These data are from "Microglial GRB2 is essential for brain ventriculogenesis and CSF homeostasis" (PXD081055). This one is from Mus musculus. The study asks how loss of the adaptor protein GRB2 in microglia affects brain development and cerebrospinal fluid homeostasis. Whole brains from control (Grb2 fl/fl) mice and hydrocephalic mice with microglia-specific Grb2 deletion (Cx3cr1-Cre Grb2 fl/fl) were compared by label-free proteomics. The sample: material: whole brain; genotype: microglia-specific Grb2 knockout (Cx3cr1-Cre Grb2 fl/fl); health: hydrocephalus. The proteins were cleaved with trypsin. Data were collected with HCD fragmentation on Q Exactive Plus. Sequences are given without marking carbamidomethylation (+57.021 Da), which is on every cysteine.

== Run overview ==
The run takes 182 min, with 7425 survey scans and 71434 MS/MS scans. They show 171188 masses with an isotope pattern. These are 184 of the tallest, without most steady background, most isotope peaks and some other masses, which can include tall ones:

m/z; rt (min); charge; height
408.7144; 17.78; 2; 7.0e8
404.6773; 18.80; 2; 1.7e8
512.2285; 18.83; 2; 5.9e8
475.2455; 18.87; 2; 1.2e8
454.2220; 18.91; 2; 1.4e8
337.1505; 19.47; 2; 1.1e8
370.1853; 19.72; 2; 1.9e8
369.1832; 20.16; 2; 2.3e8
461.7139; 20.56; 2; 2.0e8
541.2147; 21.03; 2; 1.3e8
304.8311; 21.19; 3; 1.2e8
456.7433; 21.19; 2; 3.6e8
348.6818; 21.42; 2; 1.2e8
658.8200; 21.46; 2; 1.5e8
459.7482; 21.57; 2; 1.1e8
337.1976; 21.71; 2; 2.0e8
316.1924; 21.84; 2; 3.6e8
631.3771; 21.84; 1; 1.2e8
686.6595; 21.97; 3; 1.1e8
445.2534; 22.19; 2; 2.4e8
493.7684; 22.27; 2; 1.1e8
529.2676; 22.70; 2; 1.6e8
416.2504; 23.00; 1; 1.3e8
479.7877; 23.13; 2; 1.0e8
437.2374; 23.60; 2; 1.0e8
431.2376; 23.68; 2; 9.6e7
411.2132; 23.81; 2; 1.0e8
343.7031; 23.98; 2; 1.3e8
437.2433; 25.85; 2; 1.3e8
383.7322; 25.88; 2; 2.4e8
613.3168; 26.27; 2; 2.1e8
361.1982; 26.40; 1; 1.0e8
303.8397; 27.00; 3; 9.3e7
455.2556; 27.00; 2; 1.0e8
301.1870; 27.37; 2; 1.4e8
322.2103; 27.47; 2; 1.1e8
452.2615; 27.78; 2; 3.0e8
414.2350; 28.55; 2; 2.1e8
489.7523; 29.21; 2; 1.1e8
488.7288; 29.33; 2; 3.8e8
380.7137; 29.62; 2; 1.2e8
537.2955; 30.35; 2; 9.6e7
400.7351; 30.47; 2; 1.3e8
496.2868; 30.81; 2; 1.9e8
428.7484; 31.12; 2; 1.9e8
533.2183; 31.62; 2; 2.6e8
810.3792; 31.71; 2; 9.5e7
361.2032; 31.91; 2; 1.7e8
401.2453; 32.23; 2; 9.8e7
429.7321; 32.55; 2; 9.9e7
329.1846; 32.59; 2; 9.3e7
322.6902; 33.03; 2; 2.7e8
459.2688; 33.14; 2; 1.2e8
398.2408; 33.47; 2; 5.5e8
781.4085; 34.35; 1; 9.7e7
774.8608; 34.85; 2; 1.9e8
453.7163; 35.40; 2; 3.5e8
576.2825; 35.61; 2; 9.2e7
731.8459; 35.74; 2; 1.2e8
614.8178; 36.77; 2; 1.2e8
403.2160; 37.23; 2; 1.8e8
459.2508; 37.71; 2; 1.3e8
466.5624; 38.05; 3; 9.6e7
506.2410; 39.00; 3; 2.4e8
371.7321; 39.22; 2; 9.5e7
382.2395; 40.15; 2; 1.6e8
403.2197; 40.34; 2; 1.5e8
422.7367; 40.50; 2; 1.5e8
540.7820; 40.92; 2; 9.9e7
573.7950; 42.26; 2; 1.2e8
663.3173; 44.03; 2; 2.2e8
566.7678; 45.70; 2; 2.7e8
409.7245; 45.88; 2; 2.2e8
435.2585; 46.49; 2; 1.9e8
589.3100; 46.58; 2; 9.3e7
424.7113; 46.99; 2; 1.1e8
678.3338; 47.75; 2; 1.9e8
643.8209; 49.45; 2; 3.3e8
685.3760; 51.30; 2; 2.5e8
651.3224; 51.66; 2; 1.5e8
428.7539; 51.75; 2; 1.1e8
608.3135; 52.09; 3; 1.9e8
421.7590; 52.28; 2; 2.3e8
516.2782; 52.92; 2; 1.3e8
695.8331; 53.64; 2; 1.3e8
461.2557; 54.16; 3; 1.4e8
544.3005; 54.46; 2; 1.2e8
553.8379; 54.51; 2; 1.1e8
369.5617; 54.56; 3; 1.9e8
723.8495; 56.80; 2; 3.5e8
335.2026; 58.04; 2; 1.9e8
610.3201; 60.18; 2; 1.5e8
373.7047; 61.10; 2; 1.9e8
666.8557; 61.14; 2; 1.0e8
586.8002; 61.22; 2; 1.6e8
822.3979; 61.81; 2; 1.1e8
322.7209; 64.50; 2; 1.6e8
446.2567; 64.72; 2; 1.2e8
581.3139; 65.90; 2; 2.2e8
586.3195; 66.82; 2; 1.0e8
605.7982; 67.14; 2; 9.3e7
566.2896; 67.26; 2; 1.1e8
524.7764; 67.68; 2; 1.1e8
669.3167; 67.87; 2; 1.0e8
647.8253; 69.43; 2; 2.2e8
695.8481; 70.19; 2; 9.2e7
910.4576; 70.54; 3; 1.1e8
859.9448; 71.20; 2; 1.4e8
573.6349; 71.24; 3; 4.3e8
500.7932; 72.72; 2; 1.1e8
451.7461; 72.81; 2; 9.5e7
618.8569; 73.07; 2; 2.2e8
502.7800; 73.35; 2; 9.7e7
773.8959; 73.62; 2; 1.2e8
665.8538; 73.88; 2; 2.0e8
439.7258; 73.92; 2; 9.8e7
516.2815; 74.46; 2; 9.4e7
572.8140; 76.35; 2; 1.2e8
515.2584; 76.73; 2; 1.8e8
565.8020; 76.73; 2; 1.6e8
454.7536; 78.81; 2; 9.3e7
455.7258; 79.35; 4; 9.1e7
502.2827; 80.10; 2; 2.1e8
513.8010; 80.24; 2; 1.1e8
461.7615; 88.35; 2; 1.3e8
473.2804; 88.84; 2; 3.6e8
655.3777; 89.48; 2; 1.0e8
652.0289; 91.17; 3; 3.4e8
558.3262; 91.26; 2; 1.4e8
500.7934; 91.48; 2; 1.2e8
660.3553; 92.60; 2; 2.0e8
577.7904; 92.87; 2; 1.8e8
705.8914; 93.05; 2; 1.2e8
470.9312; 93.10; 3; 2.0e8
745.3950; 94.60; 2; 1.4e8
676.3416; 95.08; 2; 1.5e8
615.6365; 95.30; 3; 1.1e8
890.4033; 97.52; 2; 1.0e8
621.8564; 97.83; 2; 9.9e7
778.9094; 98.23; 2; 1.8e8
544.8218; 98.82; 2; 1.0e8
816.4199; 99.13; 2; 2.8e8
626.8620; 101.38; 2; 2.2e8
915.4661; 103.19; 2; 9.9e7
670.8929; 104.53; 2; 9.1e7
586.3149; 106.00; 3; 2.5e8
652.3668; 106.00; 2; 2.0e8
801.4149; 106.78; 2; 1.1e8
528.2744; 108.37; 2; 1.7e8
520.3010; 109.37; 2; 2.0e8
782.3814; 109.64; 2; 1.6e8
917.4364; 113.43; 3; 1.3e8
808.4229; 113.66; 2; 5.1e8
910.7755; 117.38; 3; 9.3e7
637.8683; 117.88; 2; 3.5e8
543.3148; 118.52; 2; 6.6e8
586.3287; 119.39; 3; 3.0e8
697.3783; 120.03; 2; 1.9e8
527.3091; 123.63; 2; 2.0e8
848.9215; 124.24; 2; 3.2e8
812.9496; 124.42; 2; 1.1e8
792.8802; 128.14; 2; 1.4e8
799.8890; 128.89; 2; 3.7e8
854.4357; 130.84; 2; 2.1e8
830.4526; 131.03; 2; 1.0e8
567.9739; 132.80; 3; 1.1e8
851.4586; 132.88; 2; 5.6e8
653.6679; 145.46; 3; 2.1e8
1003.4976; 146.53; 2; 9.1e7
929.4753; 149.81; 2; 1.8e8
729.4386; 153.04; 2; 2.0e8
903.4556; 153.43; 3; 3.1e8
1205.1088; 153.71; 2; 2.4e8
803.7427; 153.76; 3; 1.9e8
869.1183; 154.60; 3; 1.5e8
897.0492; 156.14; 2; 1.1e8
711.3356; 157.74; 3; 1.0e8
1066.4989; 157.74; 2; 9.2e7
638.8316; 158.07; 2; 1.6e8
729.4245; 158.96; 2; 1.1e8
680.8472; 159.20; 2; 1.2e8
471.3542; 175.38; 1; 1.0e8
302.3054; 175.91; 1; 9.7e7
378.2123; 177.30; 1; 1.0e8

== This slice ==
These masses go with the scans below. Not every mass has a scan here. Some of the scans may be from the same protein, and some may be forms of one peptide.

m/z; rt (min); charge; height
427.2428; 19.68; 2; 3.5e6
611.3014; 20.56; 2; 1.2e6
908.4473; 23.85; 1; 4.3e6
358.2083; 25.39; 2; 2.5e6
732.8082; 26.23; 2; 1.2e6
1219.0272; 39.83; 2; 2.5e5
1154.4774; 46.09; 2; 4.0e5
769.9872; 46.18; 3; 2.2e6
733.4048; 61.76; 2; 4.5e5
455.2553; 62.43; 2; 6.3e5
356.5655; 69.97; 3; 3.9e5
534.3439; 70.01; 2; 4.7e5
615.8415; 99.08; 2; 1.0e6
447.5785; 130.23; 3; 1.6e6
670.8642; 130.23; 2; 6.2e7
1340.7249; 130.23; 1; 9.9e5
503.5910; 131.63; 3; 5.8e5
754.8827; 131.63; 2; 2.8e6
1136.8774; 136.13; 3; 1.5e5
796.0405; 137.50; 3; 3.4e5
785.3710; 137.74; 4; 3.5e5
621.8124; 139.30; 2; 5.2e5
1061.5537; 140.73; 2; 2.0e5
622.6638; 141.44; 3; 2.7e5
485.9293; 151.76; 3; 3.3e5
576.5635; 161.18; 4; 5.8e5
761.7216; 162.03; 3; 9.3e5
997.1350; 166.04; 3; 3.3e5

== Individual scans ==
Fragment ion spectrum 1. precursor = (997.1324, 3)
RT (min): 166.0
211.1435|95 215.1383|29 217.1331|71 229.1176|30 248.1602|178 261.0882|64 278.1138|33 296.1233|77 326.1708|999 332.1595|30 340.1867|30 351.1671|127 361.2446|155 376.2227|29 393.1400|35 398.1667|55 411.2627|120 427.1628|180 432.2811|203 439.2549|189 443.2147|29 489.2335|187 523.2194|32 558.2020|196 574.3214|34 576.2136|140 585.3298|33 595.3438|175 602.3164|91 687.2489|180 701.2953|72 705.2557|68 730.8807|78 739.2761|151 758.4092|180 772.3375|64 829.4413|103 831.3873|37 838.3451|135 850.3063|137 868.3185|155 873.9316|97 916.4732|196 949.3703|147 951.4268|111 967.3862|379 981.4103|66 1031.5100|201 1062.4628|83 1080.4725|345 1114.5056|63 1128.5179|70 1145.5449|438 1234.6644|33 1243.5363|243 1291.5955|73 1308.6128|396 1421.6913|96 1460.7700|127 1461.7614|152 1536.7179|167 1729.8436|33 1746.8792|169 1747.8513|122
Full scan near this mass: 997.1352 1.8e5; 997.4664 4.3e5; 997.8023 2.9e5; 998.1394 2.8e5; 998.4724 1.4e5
Peak labels: 211.1435: int. PL; 215.1383: int. LT; 229.1176: int. LD; 248.1602: y2; 261.0882: int. ME; 278.1138: int. YN; 296.1233: b3-H2O; 326.1708: int. PLD; 361.2446: y3; 376.2227: int. YVL; 393.1400: int. YND; 427.1628: b4-H2O; 432.2811: y4; 439.2549: int. PLDL; 489.2335: int. YPLD; 523.2194: int. MEYV; 558.2020: b5-H2O; 576.2136: b5; 595.3438: y5; 602.3164: int. PLDLY; 687.2489: b6-H2O; 705.2557: b6; 739.2761: int. PSMMEY; 758.4092: y6; 829.4413: y7; 850.3063: b7-H2O; 868.3185: b7; 873.9316: y15 2+; 916.4732: y8; 949.3703: b8-H2O; 967.3862: b8; 1031.5100: y9; 1062.4628: b9-H2O; 1080.4725: b9; 1128.5179: y10-NH3; 1145.5449: y10; 1243.5363: b10; 1291.5955: y11-NH3; 1308.6128: y11; 1421.6913: y12; 1536.7179: y13; 1729.8436: y15-NH3
Shortlist: {"EPSMMEYVLYPLDLYNDSAYYALTK": "99%"}
From: Cytoplasmic FMR1-interacting protein 2 (Cyfip2, Q5SQX6)

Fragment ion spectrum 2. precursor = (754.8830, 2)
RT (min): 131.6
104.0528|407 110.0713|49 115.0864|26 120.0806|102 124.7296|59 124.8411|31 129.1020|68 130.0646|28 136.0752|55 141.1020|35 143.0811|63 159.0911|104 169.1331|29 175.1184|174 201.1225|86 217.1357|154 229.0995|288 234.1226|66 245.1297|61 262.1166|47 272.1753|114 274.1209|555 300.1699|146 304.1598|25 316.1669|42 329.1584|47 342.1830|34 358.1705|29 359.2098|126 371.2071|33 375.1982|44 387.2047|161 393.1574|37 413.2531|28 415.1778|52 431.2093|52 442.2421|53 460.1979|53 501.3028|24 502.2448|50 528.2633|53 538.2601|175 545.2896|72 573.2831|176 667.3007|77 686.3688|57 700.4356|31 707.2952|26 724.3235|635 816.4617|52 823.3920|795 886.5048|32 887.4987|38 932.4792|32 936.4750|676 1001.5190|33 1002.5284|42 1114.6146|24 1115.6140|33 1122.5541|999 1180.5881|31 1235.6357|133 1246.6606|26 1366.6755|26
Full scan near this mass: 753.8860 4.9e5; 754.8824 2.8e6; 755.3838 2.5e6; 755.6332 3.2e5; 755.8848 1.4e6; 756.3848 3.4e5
Peak labels: 104.0528: imm. M; 115.0864: a2; 136.0752: imm. Y; 143.0811: b2; 159.0911: imm. W; 175.1184: y1; 217.1357: int. MI-CO; 245.1297: int. MI; 272.1753: int. IW-CO; 274.1209: b3; 300.1699: int. IW; 304.1598: y2; 316.1669: int. AMI; 358.1705: y3-NH3; 359.2098: a4; 375.1982: y3; 387.2047: b4; 413.2531: int. IWI; 431.2093: int. MIW; 502.2448: int. AMIW; 538.2601: y4; 545.2896: a5; 573.2831: b5; 667.3007: y5; 686.3688: b6; 707.2952: y6-NH3; 724.3235: y6; 823.3920: y7; 936.4750: y8; 1122.5541: y9; 1235.6357: y10; 1366.6755: y11
Shortlist: {"AAMIWIVGEYAER": "99%"}
From: AP-2 complex subunit beta (Ap2b1, Q9DBG3) (or a close relative)

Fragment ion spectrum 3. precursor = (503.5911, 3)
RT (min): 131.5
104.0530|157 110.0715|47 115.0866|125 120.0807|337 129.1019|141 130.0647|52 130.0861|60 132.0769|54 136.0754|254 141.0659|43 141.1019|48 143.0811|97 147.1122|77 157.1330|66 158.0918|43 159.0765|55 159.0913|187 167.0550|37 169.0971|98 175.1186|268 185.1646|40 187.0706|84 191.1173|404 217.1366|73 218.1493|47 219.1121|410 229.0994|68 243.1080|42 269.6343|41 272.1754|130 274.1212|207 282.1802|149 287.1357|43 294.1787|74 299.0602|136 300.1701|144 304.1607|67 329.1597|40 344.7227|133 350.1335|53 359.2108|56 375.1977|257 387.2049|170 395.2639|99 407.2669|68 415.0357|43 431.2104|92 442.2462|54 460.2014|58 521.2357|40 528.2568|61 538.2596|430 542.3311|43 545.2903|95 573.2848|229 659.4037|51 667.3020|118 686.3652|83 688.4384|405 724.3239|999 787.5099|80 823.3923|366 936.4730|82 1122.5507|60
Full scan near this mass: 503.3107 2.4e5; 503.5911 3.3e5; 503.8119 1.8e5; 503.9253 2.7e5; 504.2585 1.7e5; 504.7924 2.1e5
The same neutral mass as scan 2, in a different charge state and at about the same time. Recurring here: that scan's y2, y3, y4, y5, y6, y7, y8 and y9.
Peak labels: 104.0530: imm. M; 115.0866: a2; 136.0754: imm. Y; 143.0811: b2; 158.0918: y1-NH3; 159.0765: int. GE-CO; 159.0913: imm. W; 175.1186: y1; 187.0706: int. GE; 269.6343: y4 2+; 272.1754: int. IW-CO; 274.1212: b3; 287.1357: y2-NH3; 300.1701: int. IW; 304.1607: y2; 350.1335: int. GEY; 359.2108: a4; 375.1977: y3; 387.2049: b4; 431.2104: int. MIW; 521.2357: y4-NH3; 538.2596: y4; 545.2903: a5; 573.2848: b5; 667.3020: y5; 686.3652: b6; 724.3239: y6; 823.3923: y7; 936.4730: y8; 1122.5507: y9
Shortlist: {"AAMIWIVGEYAER": "99%"}
From: AP-2 complex subunit beta (Ap2b1, Q9DBG3) (or a close relative)

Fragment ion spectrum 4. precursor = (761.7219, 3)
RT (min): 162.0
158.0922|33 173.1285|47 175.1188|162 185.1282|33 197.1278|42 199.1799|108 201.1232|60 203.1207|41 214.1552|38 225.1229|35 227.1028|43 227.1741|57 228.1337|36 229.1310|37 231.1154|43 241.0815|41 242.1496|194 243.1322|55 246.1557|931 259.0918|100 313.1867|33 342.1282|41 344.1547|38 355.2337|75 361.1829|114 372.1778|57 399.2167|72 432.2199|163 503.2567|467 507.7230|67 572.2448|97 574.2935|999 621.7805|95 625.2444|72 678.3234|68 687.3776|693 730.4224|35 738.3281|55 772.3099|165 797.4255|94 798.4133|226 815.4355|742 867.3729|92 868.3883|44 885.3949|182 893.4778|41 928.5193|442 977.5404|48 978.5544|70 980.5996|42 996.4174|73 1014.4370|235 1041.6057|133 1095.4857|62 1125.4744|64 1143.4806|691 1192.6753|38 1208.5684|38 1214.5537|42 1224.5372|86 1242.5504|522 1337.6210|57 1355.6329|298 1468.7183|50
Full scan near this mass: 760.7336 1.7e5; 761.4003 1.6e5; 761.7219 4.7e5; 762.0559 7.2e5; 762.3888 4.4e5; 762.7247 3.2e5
Peak labels: 158.0922: y1-NH3; 175.1188: y1; 185.1282: int. LA; 199.1799: int. LI-CO; 214.1552: int. IQ-CO; 225.1229: int. EL-H2O; 227.1028: int. PE; 227.1741: int. LI; 229.1310: y2-NH3; 241.0815: int. EE-H2O; 242.1496: int. IQ; 243.1322: int. EL; 246.1557: y2; 259.0918: int. EE; 313.1867: int. QLA; 342.1282: int. PED; 344.1547: y3-NH3; 355.2337: int. LIQ; 361.1829: y3; 372.1778: int. ELE; 399.2167: y8-H2O 2+; 432.2199: y4; 503.2567: y5; 574.2935: y6; 625.2444: int. PEDGPE; 687.3776: y7; 772.3099: b7; 797.4255: y8-H2O; 798.4133: y8-NH3; 815.4355: y8; 885.3949: b8; 928.5193: y9; 1014.4370: b9; 1041.6057: y10; 1125.4744: b10-H2O; 1143.4806: b10; 1214.5537: a11; 1224.5372: b11-H2O; 1242.5504: b11; 1337.6210: b12-H2O; 1355.6329: b12; 1468.7183: b13
Shortlist: {"FPEDGPELEEVLIQLAAADAR": "95%"}
From: Dipeptidyl peptidase 3 (Dpp3, Q99KK7)

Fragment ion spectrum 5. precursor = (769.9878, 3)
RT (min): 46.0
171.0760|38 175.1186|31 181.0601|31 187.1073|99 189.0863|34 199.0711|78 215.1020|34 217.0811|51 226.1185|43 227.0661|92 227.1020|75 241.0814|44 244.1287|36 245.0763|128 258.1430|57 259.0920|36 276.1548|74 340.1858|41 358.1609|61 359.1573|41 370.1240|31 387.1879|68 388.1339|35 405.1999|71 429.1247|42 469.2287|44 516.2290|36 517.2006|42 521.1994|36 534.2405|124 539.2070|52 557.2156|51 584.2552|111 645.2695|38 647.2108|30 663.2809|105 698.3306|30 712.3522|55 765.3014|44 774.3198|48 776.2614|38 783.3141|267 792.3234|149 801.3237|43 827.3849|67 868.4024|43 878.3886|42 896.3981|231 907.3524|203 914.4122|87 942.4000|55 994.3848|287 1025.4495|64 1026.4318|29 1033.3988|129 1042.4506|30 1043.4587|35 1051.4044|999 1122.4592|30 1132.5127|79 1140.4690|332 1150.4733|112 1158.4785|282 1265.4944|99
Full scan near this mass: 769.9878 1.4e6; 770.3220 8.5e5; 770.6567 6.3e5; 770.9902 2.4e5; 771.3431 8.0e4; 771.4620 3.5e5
Peak labels: 187.1073: int. DV-CO; 189.0863: a2; 199.0711: b2-H2O; 215.1020: int. DV; 217.0811: b2; 227.0661: int. ED-H2O; 227.1020: int. PE; 241.0814: int. EE-H2O; 244.1287: int. DK; 245.0763: int. ED; 258.1430: y2-H2O; 259.0920: int. EE; 276.1548: y2; 340.1858: int. PEI; 358.1609: int. IED; 359.1573: int. DDK; 370.1240: int. EEE-H2O; 387.1879: y3-H2O; 388.1339: int. EEE; 405.1999: y3; 429.1247: b4-H2O; 469.2287: int. PEIE; 516.2290: y4-H2O; 517.2006: y9-H2O 2+; 534.2405: y4; 557.2156: b5-H2O; 584.2552: int. PEIED; 645.2695: y5-H2O; 663.2809: y5; 774.3198: y6-H2O; 783.3141: b7-H2O; 792.3234: y6; 801.3237: b7; 896.3981: b8-H2O; 907.3524: y7; 914.4122: b8; 994.3848: y8; 1025.4495: b9-H2O; 1026.4318: b9-NH3; 1033.3988: y9-H2O; 1043.4587: b9; 1051.4044: y9; 1140.4690: b10-H2O; 1150.4733: y10; 1158.4785: b10; 1265.4944: y11
Shortlist: {"ESDDKPEIEDVGSDEEEEEK": "99%"}
From: Heat shock protein HSP 90-alpha (Hsp90aa1, P07901)

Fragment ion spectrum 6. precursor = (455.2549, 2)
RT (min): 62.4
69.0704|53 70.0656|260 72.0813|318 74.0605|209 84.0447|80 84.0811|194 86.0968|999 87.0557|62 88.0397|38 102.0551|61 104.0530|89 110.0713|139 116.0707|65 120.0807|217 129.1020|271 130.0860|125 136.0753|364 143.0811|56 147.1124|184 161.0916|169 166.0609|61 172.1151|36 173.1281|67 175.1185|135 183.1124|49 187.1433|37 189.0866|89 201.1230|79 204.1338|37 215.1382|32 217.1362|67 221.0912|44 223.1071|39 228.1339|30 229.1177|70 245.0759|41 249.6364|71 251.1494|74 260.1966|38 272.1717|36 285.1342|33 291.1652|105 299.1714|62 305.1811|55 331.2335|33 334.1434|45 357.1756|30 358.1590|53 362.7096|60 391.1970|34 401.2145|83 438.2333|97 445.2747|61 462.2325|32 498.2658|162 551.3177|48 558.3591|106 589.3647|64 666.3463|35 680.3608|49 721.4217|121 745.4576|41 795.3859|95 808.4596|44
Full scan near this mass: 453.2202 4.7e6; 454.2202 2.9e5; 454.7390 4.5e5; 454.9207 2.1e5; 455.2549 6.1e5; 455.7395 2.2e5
Peak labels: 74.0605: a1; 84.0811: imm. K-NH3; 86.0968: imm. L/I; 87.0557: imm. N; 129.1020: y1-H2O; 130.0860: y1-NH3; 136.0753: imm. Y; 147.1124: y1; 161.0916: a2; 189.0866: b2; 260.1966: y2; 299.1714: int. LNA; 331.2335: y3; 391.1970: int. YLN; 445.2747: y4; 462.2325: int. YLNA; 558.3591: y5; 721.4217: y6; 808.4596: y7
Shortlist: {"TSYLNALK": "99%"}
From: FERM domain-containing protein 4A (Frmd4a, Q8BIE6)
Likely interfering peptide: IDELFSGK (2+), giving 204.1338: y2; 229.1177: b2; 291.1652: y3; 358.1590: b3; 438.2333: y4; 551.3177: y5; 680.3608: y6; 795.3859: y7

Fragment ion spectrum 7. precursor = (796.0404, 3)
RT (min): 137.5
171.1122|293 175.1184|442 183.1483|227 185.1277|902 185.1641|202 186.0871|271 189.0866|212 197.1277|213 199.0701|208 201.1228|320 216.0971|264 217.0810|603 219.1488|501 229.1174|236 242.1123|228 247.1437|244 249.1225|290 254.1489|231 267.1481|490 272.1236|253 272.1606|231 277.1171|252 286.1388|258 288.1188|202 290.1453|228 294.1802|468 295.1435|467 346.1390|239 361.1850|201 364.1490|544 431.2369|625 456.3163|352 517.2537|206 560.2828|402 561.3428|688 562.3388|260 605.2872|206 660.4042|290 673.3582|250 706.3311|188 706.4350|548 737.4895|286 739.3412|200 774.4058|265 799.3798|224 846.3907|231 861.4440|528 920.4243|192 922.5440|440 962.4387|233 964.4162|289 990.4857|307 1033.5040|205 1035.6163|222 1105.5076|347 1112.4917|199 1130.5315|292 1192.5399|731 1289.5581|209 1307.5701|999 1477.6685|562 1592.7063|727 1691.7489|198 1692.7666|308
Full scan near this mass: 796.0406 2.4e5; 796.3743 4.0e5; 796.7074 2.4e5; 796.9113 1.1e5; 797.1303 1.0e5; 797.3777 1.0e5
Peak labels: 185.1277: b2; 254.1489: b3-H2O; 272.1236: int. VDG; 272.1606: b3; 286.1388: int. DGL; 288.1188: int. ASE; 294.1802: y2; 346.1390: int. SEF-H2O; 364.1490: int. SEF; 431.2369: y3; 560.2828: y4; 673.3582: y5; 739.3412: y13 2+; 774.4058: y6; 846.3907: y15 2+; 861.4440: y7; 990.4857: y8; 1105.5076: y9; 1192.5399: y10; 1289.5581: y11-H2O; 1307.5701: y11; 1477.6685: y13; 1592.7063: y14; 1691.7489: y15; 1692.7666: y15 13C
Shortlist: {"LASEFFVDGLDSDESTLEHFK": "99%"}
From: Coiled-coil domain containing 32 (Ccdc32, Q3UHY7)

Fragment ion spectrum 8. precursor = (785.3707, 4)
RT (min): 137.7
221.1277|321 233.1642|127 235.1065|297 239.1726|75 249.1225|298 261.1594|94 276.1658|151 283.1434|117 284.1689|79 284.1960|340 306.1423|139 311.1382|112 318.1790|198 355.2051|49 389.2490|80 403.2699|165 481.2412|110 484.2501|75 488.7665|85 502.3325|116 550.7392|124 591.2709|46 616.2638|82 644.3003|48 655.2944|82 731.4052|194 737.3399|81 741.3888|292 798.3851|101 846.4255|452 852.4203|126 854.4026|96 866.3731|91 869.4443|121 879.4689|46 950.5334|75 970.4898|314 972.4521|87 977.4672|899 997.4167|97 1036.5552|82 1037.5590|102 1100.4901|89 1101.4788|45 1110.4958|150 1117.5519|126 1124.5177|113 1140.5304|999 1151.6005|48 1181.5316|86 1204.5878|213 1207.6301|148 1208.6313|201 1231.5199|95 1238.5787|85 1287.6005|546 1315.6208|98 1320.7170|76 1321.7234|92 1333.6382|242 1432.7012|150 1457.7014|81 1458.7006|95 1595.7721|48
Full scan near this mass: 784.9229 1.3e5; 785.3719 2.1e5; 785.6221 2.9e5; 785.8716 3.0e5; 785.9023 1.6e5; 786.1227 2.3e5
Peak labels: 235.1065: b2; 284.1689: y2; 306.1423: b3; 355.2051: y3; 484.2501: y4; 550.7392: b10 2+; 616.2638: b11 2+; 741.3888: y7; 798.3851: y14 2+; 852.4203: y8-NH3; 854.4026: y22 3+; 869.4443: y8; 970.4898: y9; 1100.4901: b10; 1117.5519: y10; 1204.5878: y11; 1231.5199: b11; 1315.6208: y12-H2O; 1333.6382: y12; 1432.7012: y13; 1595.7721: y14
Shortlist: {"AYAANSHQEQMLAQYVESFTQGSIEAHK": "99%"}
From: Dipeptidyl peptidase 3 (Dpp3, Q99KK7)
Likely interfering peptide: IGLFYMDNDLITR (2+), giving 276.1658: y2; 284.1960: b3; 389.2490: y3; 502.3325: y4; 731.4052: y6; 846.4255: y7; 977.4672: y8; 1140.5304: y9; 1287.6005: y10; 1457.7014: y12

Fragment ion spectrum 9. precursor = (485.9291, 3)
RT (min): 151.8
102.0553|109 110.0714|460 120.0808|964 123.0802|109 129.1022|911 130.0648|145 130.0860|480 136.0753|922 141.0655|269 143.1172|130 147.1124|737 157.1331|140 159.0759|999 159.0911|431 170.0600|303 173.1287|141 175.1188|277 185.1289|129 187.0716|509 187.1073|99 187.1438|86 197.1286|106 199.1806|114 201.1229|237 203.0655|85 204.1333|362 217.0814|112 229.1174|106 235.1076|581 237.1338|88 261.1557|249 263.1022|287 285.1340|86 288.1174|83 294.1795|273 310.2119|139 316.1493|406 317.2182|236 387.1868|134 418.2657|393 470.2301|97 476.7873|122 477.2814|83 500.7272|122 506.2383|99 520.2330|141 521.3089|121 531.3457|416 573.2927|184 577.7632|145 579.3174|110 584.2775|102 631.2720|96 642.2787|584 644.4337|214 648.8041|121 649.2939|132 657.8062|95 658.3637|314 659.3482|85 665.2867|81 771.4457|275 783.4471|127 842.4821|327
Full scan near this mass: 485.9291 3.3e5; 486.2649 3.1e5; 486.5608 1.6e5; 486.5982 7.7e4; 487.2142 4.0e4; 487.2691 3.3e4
Peak labels: 102.0553: imm. E; 120.0808: imm. F; 129.1022: y1-H2O; 130.0860: y1-NH3; 136.0753: imm. Y; 147.1124: y1; 187.1073: y2-NH3; 201.1229: y4-NH3 2+; 204.1333: y2; 235.1076: a2; 263.1022: b2; 288.1174: int. SEA; 316.1493: int. VSE; 317.2182: y3; 418.2657: y4; 531.3457: y5; 631.2720: b6-H2O; 644.4337: y6
Shortlist: {"DFVSEAYLITLGK": "50%", "DFVSEAYLLTLGK": "50%"}
The I/L forms fit the peaks equally well.
From: Cytoplasmic FMR1-interacting protein 2 (Cyfip2, Q5SQX6) (or a close relative)
Likely interfering peptide: DALSDLALHFLNK (3+), giving 187.0716: b2; 261.1557: y2; 387.1868: b4; 521.3089: y4; 658.3637: y5; 771.4457: y6; 842.4821: y7

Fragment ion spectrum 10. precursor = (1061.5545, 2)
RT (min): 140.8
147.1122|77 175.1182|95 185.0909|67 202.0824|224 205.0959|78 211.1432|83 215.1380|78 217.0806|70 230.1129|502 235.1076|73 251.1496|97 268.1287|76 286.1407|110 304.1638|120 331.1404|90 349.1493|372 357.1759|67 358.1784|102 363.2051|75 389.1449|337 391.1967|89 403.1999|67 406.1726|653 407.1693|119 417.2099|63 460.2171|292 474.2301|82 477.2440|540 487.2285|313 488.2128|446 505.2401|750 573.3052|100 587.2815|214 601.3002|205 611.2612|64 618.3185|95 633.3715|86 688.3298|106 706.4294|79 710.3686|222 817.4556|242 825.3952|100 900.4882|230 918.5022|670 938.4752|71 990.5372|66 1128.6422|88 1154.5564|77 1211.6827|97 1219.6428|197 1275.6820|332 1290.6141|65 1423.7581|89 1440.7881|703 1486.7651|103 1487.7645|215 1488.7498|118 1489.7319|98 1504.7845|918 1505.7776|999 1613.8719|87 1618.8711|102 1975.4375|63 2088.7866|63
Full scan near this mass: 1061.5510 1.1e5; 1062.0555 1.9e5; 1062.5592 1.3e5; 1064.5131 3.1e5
Peak labels: 185.0909: int. PS; 202.0824: b2; 205.0959: int. FG; 211.1432: int. IP; 230.1129: y2; 235.1076: int. SF; 251.1496: int. IH; 268.1287: int. PST-H2O; 286.1407: int. PST; 304.1638: int. FGV; 331.1404: b3-H2O; 349.1493: b3; 358.1784: int. PLM(+15.99); 389.1449: b4-NH3; 391.1967: int. SFGV; 406.1726: b4; 477.2440: a5; 487.2285: b5-H2O; 488.2128: b5-NH3; 505.2401: b5; 587.2815: y5; 601.3002: b6-NH3; 618.3185: b6; 633.3715: int. PLAIHT; 688.3298: y6; 825.3952: y7; 938.4752: y8; 1219.6428: y11; 1440.7881: y14-CH4SO; 1486.7651: y14-H2O; 1487.7645: y14-NH3; 1504.7845: y14; 1505.7776: y14 13C
Shortlist: {"NSFGVIPSTPLAIHTPLM(+15.99)PN": "99%"}
From: AP-2 complex subunit beta (Ap2b1, Q9DBG3)

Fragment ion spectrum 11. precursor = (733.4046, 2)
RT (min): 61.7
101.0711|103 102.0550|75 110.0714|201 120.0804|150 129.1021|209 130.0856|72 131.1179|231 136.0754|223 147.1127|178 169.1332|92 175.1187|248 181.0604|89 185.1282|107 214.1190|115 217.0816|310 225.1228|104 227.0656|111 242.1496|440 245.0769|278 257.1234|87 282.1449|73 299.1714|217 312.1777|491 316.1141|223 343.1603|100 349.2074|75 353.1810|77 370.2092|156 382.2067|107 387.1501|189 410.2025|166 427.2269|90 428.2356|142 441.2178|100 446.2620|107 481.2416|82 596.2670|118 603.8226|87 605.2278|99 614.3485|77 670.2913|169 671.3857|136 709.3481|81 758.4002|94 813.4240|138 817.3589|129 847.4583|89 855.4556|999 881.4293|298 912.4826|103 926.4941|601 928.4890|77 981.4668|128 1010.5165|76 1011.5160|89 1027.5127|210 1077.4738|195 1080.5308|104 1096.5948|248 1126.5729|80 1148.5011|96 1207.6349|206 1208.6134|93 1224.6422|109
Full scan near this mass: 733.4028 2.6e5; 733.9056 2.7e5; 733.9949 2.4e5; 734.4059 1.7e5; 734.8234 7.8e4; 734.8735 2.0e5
Peak labels: 101.0711: imm. Q; 102.0550: imm. E; 129.1021: y1-H2O; 130.0856: y1-NH3; 147.1127: y1; 225.1228: b2-NH3; 242.1496: b2; 299.1714: int. QGI; 353.1810: b3-NH3; 370.2092: b3; 410.2025: b4-NH3; 427.2269: b4; 428.2356: y9 2+; 446.2620: y4; 603.8226: y13-H2O 2+; 614.3485: y6; 758.4002: y8; 855.4556: y9; 926.4941: y10; 1096.5948: y12; 1207.6349: y13-NH3; 1224.6422: y13
Shortlist: {"LQQGIAPSGPAGELK": "99%"}
From: Nucleobindin-2 (Nucb2, P81117)

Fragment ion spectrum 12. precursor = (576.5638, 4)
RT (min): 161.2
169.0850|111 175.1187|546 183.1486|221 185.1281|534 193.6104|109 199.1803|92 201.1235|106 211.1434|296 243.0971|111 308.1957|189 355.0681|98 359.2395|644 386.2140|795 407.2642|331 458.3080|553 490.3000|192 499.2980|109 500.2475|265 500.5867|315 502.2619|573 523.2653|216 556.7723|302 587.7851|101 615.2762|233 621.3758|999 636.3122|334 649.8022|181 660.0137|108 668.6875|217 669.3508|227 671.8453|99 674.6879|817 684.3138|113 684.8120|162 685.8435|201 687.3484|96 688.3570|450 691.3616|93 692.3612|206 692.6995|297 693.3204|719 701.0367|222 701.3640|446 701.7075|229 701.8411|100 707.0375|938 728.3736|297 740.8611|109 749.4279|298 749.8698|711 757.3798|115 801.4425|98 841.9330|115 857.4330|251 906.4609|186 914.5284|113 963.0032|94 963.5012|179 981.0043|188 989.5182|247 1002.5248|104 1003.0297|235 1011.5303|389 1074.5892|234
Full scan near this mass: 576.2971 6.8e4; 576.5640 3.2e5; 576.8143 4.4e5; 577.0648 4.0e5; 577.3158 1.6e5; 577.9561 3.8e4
Peak labels: 175.1187: y1; 185.1281: b2; 308.1957: int. PPL; 359.2395: y3; 407.2642: int. PPLV; 458.3080: y4; 556.7723: y9 2+; 621.3758: y5; 649.8022: y11 2+; 684.3138: y12-H2O 2+; 684.8120: y12-NH3 2+; 693.3204: y12 2+; 740.8611: y13-H2O 2+; 749.4279: y6; 749.8698: y13 2+; 906.4609: y16 2+; 963.0032: y17 2+; 963.5012: y17 2+ 13C; 1002.5248: y18-H2O 2+; 1003.0297: y18-H2O 2+ 13C; 1011.5303: y18 2+
Shortlist: {"LAPPLVTLLSGEPEVQYVALR + a calcium ion in place of two protons (+37.947 Da) (site open)": "90%"}
From: AP-2 complex subunit beta (Ap2b1, Q9DBG3)

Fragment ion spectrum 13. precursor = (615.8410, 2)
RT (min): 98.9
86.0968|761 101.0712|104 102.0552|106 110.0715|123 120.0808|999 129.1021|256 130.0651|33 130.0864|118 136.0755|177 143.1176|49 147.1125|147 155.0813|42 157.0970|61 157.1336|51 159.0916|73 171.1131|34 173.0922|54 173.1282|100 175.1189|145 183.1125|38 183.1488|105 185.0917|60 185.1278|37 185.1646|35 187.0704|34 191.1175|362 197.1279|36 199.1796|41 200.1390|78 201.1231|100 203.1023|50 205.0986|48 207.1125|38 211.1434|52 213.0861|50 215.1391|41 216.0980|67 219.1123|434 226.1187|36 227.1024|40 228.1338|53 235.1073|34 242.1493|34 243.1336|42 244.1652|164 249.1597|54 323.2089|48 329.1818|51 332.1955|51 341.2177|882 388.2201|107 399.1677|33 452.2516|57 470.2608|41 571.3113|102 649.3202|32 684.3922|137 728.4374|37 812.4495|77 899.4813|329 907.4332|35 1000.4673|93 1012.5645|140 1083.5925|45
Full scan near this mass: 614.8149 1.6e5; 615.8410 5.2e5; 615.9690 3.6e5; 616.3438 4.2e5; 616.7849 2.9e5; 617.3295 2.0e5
Peak labels: 86.0968: imm. L/I; 101.0712: imm. Q; 102.0552: imm. E; 120.0808: imm. F; 129.1021: y1-H2O; 130.0864: y1-NH3; 147.1125: y1; 157.1336: int. AL-CO; 173.1282: int. LS-CO; 183.1125: int. LS-H2O; 185.1278: int. AL; 191.1175: a2; 197.1279: int. LT-H2O; 201.1231: int. LS; 215.1391: int. LT; 216.0980: int. SQ; 219.1123: b2; 227.1024: int. EP; 242.1493: int. QL; 244.1652: y2; 323.2089: y3-H2O; 329.1818: int. LSQ; 332.1955: b3; 341.2177: y3; 452.2516: y4-H2O; 470.2608: y4; 571.3113: y5; 684.3922: y6; 812.4495: y7; 899.4813: y8; 1012.5645: y9; 1083.5925: y10
Shortlist: {"FALSQLTEPPK": "99%"}
From: Glutamate receptor 1 (Gria1, P23818)

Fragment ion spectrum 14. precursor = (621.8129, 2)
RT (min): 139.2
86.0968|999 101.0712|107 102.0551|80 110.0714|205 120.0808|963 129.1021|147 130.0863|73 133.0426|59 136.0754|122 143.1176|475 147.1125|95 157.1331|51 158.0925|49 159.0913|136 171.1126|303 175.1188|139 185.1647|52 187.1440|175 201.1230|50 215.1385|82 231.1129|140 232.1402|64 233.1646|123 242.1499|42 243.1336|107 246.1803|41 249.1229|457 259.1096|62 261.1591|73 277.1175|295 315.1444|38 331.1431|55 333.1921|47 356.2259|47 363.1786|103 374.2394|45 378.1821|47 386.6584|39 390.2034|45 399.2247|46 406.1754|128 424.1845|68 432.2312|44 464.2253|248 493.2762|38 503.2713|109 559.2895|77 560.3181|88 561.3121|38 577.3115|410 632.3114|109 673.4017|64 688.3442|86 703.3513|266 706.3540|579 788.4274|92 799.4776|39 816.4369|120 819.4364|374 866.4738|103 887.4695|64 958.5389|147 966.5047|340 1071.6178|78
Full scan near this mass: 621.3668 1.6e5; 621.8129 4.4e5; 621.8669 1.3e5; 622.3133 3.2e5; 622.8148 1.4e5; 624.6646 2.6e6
Peak labels: 86.0968: imm. L/I; 102.0551: a1; 120.0808: imm. F; 158.0925: y1-NH3; 175.1188: y1; 187.1440: int. LT-CO; 215.1385: int. LT; 232.1402: y2; 233.1646: int. FL-CO; 243.1336: int. LE; 249.1229: a2; 259.1096: b2-H2O; 261.1591: int. FL; 277.1175: b2; 363.1786: y3; 390.2034: int. FLE; 406.1754: b3-H2O; 424.1845: b3; 464.2253: y4; 577.3115: y5; 688.3442: y6-H2O; 706.3540: y6; 819.4364: y7; 966.5047: y8
Shortlist: {"EFFLELTMGR": "99%"}
From: Cytoplasmic FMR1-interacting protein 2 (Cyfip2, Q5SQX6) (or a close relative)

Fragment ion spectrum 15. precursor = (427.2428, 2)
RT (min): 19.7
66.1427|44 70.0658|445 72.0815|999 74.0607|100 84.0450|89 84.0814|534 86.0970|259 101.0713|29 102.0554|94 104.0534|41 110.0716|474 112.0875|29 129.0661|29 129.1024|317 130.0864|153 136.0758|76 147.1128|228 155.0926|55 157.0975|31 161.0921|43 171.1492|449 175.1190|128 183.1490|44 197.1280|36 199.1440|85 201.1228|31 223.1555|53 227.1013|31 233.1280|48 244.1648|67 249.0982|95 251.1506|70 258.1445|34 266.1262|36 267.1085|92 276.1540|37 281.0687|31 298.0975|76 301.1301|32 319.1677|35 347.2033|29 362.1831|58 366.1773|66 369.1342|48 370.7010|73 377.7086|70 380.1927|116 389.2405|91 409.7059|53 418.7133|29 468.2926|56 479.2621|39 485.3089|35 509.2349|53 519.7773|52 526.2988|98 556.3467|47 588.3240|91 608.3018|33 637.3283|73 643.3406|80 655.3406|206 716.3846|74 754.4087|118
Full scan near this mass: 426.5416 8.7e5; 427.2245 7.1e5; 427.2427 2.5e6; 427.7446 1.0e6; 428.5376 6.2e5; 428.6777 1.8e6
Peak labels: 72.0815: imm. V; 84.0450: imm. E-H2O; 84.0814: imm. K-NH3; 86.0970: imm. L/I; 102.0554: imm. E; 110.0716: imm. H; 129.1024: y1-H2O; 130.0864: y1-NH3; 147.1128: y1; 171.1492: a2; 199.1440: b2; 223.1555: int. HL-CO; 233.1280: b4 2+; 249.0982: int. EH-H2O; 251.1506: int. HL; 258.1445: y2-H2O; 267.1085: int. EH; 276.1540: y2; 319.1677: y5-H2O 2+; 362.1831: int. EHL-H2O; 366.1773: int. VEH; 377.7086: y6 2+; 380.1927: int. EHL; 389.2405: y3; 479.2621: int. VEHL; 509.2349: int. EHLE; 526.2988: y4; 637.3283: y5-H2O; 655.3406: y5; 754.4087: y6
Shortlist: {"VVEHLEK": "99%"}
From: Dipeptidyl peptidase 3 (Dpp3, Q99KK7)

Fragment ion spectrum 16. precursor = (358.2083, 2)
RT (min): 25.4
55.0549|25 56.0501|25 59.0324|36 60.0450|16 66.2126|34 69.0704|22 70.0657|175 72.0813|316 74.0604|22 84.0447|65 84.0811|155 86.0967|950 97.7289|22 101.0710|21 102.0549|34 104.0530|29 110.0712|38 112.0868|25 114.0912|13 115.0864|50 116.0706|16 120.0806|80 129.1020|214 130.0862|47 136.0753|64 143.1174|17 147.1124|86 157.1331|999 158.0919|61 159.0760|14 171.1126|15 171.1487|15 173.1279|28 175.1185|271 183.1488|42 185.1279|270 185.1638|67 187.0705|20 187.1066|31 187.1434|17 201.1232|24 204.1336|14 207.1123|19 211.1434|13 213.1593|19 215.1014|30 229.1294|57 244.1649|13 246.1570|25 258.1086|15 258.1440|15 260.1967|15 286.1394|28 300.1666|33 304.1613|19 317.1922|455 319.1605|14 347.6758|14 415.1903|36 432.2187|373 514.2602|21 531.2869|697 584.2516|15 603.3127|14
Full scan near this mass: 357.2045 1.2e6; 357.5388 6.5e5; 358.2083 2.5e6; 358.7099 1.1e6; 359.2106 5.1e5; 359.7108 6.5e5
Peak labels: 72.0813: imm. V; 86.0967: imm. L/I; 112.0868: imm. R-NH3; 157.1331: a2; 158.0919: y1-NH3; 159.0760: int. DA-CO; 175.1185: y1; 185.1279: b2; 185.1638: int. IV-CO; 187.0705: int. DA; 187.1066: int. VD-CO; 213.1593: int. IV; 215.1014: int. VD; 229.1294: y2-NH3; 246.1570: y2; 258.1086: int. DAA; 286.1394: int. VDA; 300.1666: y3-NH3; 317.1922: y3; 415.1903: y4-NH3; 432.2187: y4; 514.2602: y5-NH3; 531.2869: y5
Shortlist: {"AIVDAAR": "99%"}
From: Eukaryotic translation initiation factor 3 subunit A (Eif3a, P23116)

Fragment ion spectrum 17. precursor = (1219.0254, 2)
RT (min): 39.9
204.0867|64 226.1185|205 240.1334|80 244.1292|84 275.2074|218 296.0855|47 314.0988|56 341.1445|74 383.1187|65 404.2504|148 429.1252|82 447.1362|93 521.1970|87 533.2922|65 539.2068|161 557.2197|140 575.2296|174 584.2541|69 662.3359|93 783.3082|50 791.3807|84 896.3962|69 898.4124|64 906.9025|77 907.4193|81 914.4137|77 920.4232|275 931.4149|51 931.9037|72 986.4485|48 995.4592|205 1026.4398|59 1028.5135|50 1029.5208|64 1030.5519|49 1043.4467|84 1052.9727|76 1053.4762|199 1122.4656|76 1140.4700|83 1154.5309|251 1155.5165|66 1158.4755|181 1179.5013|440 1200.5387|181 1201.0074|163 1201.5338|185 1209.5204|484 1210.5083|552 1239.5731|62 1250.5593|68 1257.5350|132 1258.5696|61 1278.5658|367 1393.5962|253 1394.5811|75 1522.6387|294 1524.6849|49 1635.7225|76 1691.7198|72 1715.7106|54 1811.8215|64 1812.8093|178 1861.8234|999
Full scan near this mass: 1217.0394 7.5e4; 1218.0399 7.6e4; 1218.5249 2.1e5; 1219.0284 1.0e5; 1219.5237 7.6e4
Peak labels: 244.1292: int. DK; 275.2074: y2; 314.0988: b3-H2O; 404.2504: y3; 429.1252: b4-H2O; 447.1362: b4; 533.2922: y4; 557.2197: b5-H2O; 575.2296: b5; 584.2541: int. PEIED; 662.3359: y5; 783.3082: b7-H2O; 791.3807: y6; 896.3962: b8-H2O; 914.4137: b8; 920.4232: y7; 931.4149: y16 2+; 986.4485: y17-H2O 2+; 995.4592: y17 2+; 1043.4467: b9; 1052.9727: y18 2+; 1053.4762: y18 2+ 13C; 1140.4700: b10-H2O; 1158.4755: b10; 1179.5013: y10; 1209.5204: precursor-H2O 2+; 1278.5658: y11; 1393.5962: y12; 1522.6387: y13; 1635.7225: y14; 1861.8234: y16
Shortlist: {"ESDDKPEIEDVGSDEEEEEKK isolated at M+1": "99%"}
From: Heat shock protein HSP 90-alpha (Hsp90aa1, P07901)

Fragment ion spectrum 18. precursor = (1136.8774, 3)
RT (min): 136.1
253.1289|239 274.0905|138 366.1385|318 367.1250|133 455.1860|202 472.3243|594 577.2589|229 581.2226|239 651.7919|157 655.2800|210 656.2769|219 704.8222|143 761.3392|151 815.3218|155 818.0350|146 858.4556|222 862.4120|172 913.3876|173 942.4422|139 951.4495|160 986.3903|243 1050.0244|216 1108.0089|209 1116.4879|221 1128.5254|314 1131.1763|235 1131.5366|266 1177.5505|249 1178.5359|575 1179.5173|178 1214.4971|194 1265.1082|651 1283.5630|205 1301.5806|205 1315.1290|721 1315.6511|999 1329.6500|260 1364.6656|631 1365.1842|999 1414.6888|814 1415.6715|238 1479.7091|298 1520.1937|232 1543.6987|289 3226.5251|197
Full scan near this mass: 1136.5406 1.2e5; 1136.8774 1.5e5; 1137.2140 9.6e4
Peak labels: nothing assigned
Shortlist: not identified

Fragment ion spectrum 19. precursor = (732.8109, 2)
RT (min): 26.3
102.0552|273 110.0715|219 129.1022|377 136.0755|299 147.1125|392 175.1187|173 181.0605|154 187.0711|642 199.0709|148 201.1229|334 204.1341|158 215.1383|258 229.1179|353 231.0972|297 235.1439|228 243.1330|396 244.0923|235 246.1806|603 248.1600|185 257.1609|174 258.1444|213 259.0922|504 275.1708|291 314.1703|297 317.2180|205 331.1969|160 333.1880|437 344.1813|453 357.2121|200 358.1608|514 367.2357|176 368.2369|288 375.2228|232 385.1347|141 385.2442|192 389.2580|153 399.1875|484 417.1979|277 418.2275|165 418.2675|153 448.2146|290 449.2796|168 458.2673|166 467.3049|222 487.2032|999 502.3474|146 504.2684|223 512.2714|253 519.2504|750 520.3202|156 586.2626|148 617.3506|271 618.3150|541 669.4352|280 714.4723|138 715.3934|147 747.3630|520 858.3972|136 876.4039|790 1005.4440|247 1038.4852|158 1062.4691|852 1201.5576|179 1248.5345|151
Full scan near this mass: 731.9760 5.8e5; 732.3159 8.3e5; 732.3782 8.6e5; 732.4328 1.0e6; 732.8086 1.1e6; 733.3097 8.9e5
Peak labels: 102.0552: a1; 175.1187: y1; 199.0709: b2-H2O; 244.0923: int. GEG; 333.1880: y3; 358.1608: int. EEV; 385.1347: b4-H2O; 448.2146: y4; 487.2032: int. EEEV; 519.2504: y5; 618.3150: y6; 747.3630: y7; 858.3972: y8-H2O; 876.4039: y8; 1005.4440: y9; 1062.4691: y10; 1248.5345: y12
Shortlist: {"ESGEGEEEVADSAR": "99%"}
From: Leucine-rich repeat-containing protein 47 (Lrrc47, Q505F5)

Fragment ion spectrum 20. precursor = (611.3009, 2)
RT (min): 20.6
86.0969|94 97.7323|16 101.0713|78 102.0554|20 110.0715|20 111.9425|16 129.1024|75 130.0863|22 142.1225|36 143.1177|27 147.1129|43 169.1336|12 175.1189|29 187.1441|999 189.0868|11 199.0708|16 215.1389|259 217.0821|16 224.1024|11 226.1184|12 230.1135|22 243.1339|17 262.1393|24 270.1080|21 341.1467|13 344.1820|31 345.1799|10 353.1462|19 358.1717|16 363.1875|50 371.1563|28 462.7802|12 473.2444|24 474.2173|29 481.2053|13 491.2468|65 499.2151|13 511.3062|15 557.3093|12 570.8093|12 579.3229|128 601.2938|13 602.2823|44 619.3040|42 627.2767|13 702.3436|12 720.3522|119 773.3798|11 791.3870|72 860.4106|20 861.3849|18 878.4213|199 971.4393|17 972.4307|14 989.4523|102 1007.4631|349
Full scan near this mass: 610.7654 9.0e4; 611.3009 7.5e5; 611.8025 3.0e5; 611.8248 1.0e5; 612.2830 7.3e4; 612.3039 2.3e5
Peak labels: 86.0969: imm. L/I; 101.0713: imm. Q; 102.0554: imm. E; 129.1024: y1-H2O; 130.0863: y1-NH3; 147.1129: y1; 187.1441: a2; 189.0868: int. ES-CO; 199.0708: int. ES-H2O; 215.1389: b2; 217.0821: int. ES; 230.1135: int. TQ; 243.1339: int. IE; 262.1393: y2; 344.1820: b3; 345.1799: y3-H2O; 358.1717: int. TQQ; 363.1875: y3; 474.2173: y4-NH3; 491.2468: y4; 601.2938: y5-H2O; 602.2823: y5-NH3; 619.3040: y5; 702.3436: y6-H2O; 720.3522: y6; 773.3798: y7-H2O; 791.3870: y7; 860.4106: y8-H2O; 878.4213: y8; 989.4523: y9-H2O; 1007.4631: y9
Shortlist: {"TIESATQQTDK": "99%"}
From: Signal recognition particle subunit SRP72 (Srp72, F8VQC1)

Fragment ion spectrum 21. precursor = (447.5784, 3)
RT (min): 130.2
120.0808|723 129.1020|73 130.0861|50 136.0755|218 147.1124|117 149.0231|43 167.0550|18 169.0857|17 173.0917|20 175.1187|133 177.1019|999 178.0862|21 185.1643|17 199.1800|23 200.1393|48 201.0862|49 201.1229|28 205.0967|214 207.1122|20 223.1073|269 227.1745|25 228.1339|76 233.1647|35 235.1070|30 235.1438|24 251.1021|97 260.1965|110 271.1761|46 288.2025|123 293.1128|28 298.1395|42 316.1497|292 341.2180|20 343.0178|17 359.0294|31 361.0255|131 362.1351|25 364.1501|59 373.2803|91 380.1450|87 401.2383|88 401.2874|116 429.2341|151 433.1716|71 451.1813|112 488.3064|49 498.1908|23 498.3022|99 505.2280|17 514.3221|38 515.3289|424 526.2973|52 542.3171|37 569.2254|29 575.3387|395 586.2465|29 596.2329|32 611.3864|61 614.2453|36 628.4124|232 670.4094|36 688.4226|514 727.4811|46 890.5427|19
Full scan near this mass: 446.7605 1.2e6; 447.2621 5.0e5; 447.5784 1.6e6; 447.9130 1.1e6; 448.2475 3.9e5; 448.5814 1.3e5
Peak labels: 136.0755: imm. Y; 175.1187: y1; 223.1073: a2; 251.1021: b2; 271.1761: y2-NH3; 288.2025: y2; 341.2180: int. LNI; 362.1351: b3-H2O; 364.1501: int. YEA; 380.1450: b3; 401.2874: y3; 433.1716: b4-H2O; 451.1813: b4; 498.3022: y4-NH3; 515.3289: y4; 586.2465: a5; 596.2329: b5-H2O; 611.3864: y5-NH3; 614.2453: b5; 628.4124: y5; 727.4811: y6; 890.5427: y7
Shortlist: {"SYEAYVLNIIR": "99%"}
From: Sodium/potassium-transporting ATPase subunit beta-1 (Atp1b1, P14094)
Likely interfering peptide: GFLSDLLK (2+), giving 147.1124: y1; 205.0967: b2; 260.1965: y2; 373.2803: y3; 488.3064: y4; 575.3387: y5; 688.4226: y6

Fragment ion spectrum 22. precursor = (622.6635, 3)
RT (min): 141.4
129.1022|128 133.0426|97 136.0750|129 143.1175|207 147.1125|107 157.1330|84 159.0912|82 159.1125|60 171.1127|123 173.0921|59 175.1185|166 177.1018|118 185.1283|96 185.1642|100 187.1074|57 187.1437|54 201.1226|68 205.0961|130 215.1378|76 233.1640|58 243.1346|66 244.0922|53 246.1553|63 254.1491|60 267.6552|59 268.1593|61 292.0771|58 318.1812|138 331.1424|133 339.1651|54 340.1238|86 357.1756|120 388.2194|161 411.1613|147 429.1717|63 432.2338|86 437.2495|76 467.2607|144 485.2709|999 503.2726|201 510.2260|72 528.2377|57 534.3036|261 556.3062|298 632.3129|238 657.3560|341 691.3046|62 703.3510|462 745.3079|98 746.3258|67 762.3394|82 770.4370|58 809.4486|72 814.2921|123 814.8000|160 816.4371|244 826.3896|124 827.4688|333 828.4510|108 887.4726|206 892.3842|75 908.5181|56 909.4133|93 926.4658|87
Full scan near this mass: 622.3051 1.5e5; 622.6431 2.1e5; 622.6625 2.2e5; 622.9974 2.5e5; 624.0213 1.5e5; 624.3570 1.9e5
Peak labels: nothing assigned
Shortlist: none found

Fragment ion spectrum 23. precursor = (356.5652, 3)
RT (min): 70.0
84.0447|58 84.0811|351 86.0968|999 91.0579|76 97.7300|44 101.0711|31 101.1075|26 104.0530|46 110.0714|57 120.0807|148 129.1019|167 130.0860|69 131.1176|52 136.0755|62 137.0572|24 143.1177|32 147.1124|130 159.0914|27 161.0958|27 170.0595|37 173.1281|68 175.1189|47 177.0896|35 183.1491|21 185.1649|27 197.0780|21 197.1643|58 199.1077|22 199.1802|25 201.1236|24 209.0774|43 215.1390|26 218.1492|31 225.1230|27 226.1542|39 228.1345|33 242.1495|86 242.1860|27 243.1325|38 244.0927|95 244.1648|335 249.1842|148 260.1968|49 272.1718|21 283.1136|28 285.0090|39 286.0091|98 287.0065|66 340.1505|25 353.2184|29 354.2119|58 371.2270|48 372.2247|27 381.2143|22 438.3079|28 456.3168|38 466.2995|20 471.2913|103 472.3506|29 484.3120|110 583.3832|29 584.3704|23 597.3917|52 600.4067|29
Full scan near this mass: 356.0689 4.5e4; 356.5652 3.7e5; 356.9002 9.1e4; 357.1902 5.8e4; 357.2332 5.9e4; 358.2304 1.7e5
Peak labels: 84.0447: imm. E-H2O; 84.0811: imm. K-NH3; 86.0968: imm. L/I; 101.0711: imm. Q; 101.1075: a1; 129.1019: y1-H2O; 130.0860: y1-NH3; 147.1124: y1; 215.1390: int. LE-CO; 225.1230: int. LE-H2O; 226.1542: y2-H2O; 228.1345: int. VQ; 242.1860: b2; 243.1325: int. LE; 244.1648: y2; 353.2184: b3-H2O; 354.2119: y3-H2O; 371.2270: b3; 372.2247: y3; 456.3168: a4; 466.2995: b4-H2O; 471.2913: y4; 484.3120: b4; 584.3704: y5; 597.3917: b5
Shortlist: {"KLELLVQPK": "99%"}
From: FERM domain-containing protein 4A (Frmd4a, Q8BIE6)

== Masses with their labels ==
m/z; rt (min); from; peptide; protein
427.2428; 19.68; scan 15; VVEHLEK; Dpp3
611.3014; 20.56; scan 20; TIESATQQTDK; Srp72
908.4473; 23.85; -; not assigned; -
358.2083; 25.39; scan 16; AIVDAAR; Eif3a
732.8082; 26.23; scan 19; ESGEGEEEVADSAR; Lrrc47
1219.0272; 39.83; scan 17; ESDDKPEIEDVGSDEEEEEKK isolated at M+1; Hsp90aa1
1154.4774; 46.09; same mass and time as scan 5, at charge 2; ESDDKPEIEDVGSDEEEEEK; Hsp90aa1
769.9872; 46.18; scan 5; ESDDKPEIEDVGSDEEEEEK; Hsp90aa1
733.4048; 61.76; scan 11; LQQGIAPSGPAGELK; Nucb2
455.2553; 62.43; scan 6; TSYLNALK; Frmd4a
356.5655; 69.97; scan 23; KLELLVQPK; Frmd4a
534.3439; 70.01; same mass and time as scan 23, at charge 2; KLELLVQPK; Frmd4a
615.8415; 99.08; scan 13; FALSQLTEPPK; Gria1
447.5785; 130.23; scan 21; SYEAYVLNIIR; Atp1b1
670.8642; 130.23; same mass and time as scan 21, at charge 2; SYEAYVLNIIR; Atp1b1
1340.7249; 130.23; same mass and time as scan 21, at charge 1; SYEAYVLNIIR; Atp1b1
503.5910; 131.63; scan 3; AAMIWIVGEYAER; Ap2b1 (or a close relative)
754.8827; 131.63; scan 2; AAMIWIVGEYAER; Ap2b1 (or a close relative)
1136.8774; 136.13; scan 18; not assigned; -
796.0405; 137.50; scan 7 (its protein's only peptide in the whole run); LASEFFVDGLDSDESTLEHFK; Ccdc32 (rests on one peptide)
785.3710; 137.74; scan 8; AYAANSHQEQMLAQYVESFTQGSIEAHK; Dpp3
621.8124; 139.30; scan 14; EFFLELTMGR; Cyfip2 (or a close relative)
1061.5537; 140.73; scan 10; NSFGVIPSTPLAIHTPLM(+15.99)PN; Ap2b1
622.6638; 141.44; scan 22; not assigned; -
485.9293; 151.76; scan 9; DFVSEAYLITLGK (I or L uncertain); Cyfip2 (or a close relative)
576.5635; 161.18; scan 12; LAPPLVTLLSGEPEVQYVALR and a calcium ion in place of two protons (+37.947 Da), position not fixed by the fragments; Ap2b1
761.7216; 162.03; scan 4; FPEDGPELEEVLIQLAAADAR; Dpp3
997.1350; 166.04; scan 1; EPSMMEYVLYPLDLYNDSAYYALTK; Cyfip2

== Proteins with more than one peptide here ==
- Scans 1, 9 and 14: 3 peptides of Cytoplasmic FMR1-interacting protein 2 (Cyfip2, Q5SQX6). These scans cover residues 151-163, 624-633 and 656-680 of its 1253 residues. 2 of the peptides could also come from a close relative.
- Scans 2, 3, 10 and 12: 3 peptides of AP-2 complex subunit beta (Ap2b1, Q9DBG3). These scans cover residues 284-304, 446-458 and 760-779 of its 937 residues. 1 of the peptides could also come from a close relative.
- Scans 4, 8 and 15: 3 peptides of Dipeptidyl peptidase 3 (Dpp3, Q99KK7). These scans cover residues 258-264, 267-294 and 704-724 of its 738 residues.
- Scans 5 and 17: 2 peptides of Heat shock protein HSP 90-alpha (Hsp90aa1, P07901). These scans cover residues 251-271 of its 733 residues.
- Scans 6 and 23: 2 peptides of FERM domain-containing protein 4A (Frmd4a, Q8BIE6). These scans cover residues 16-24 and 483-490 of its 1020 residues.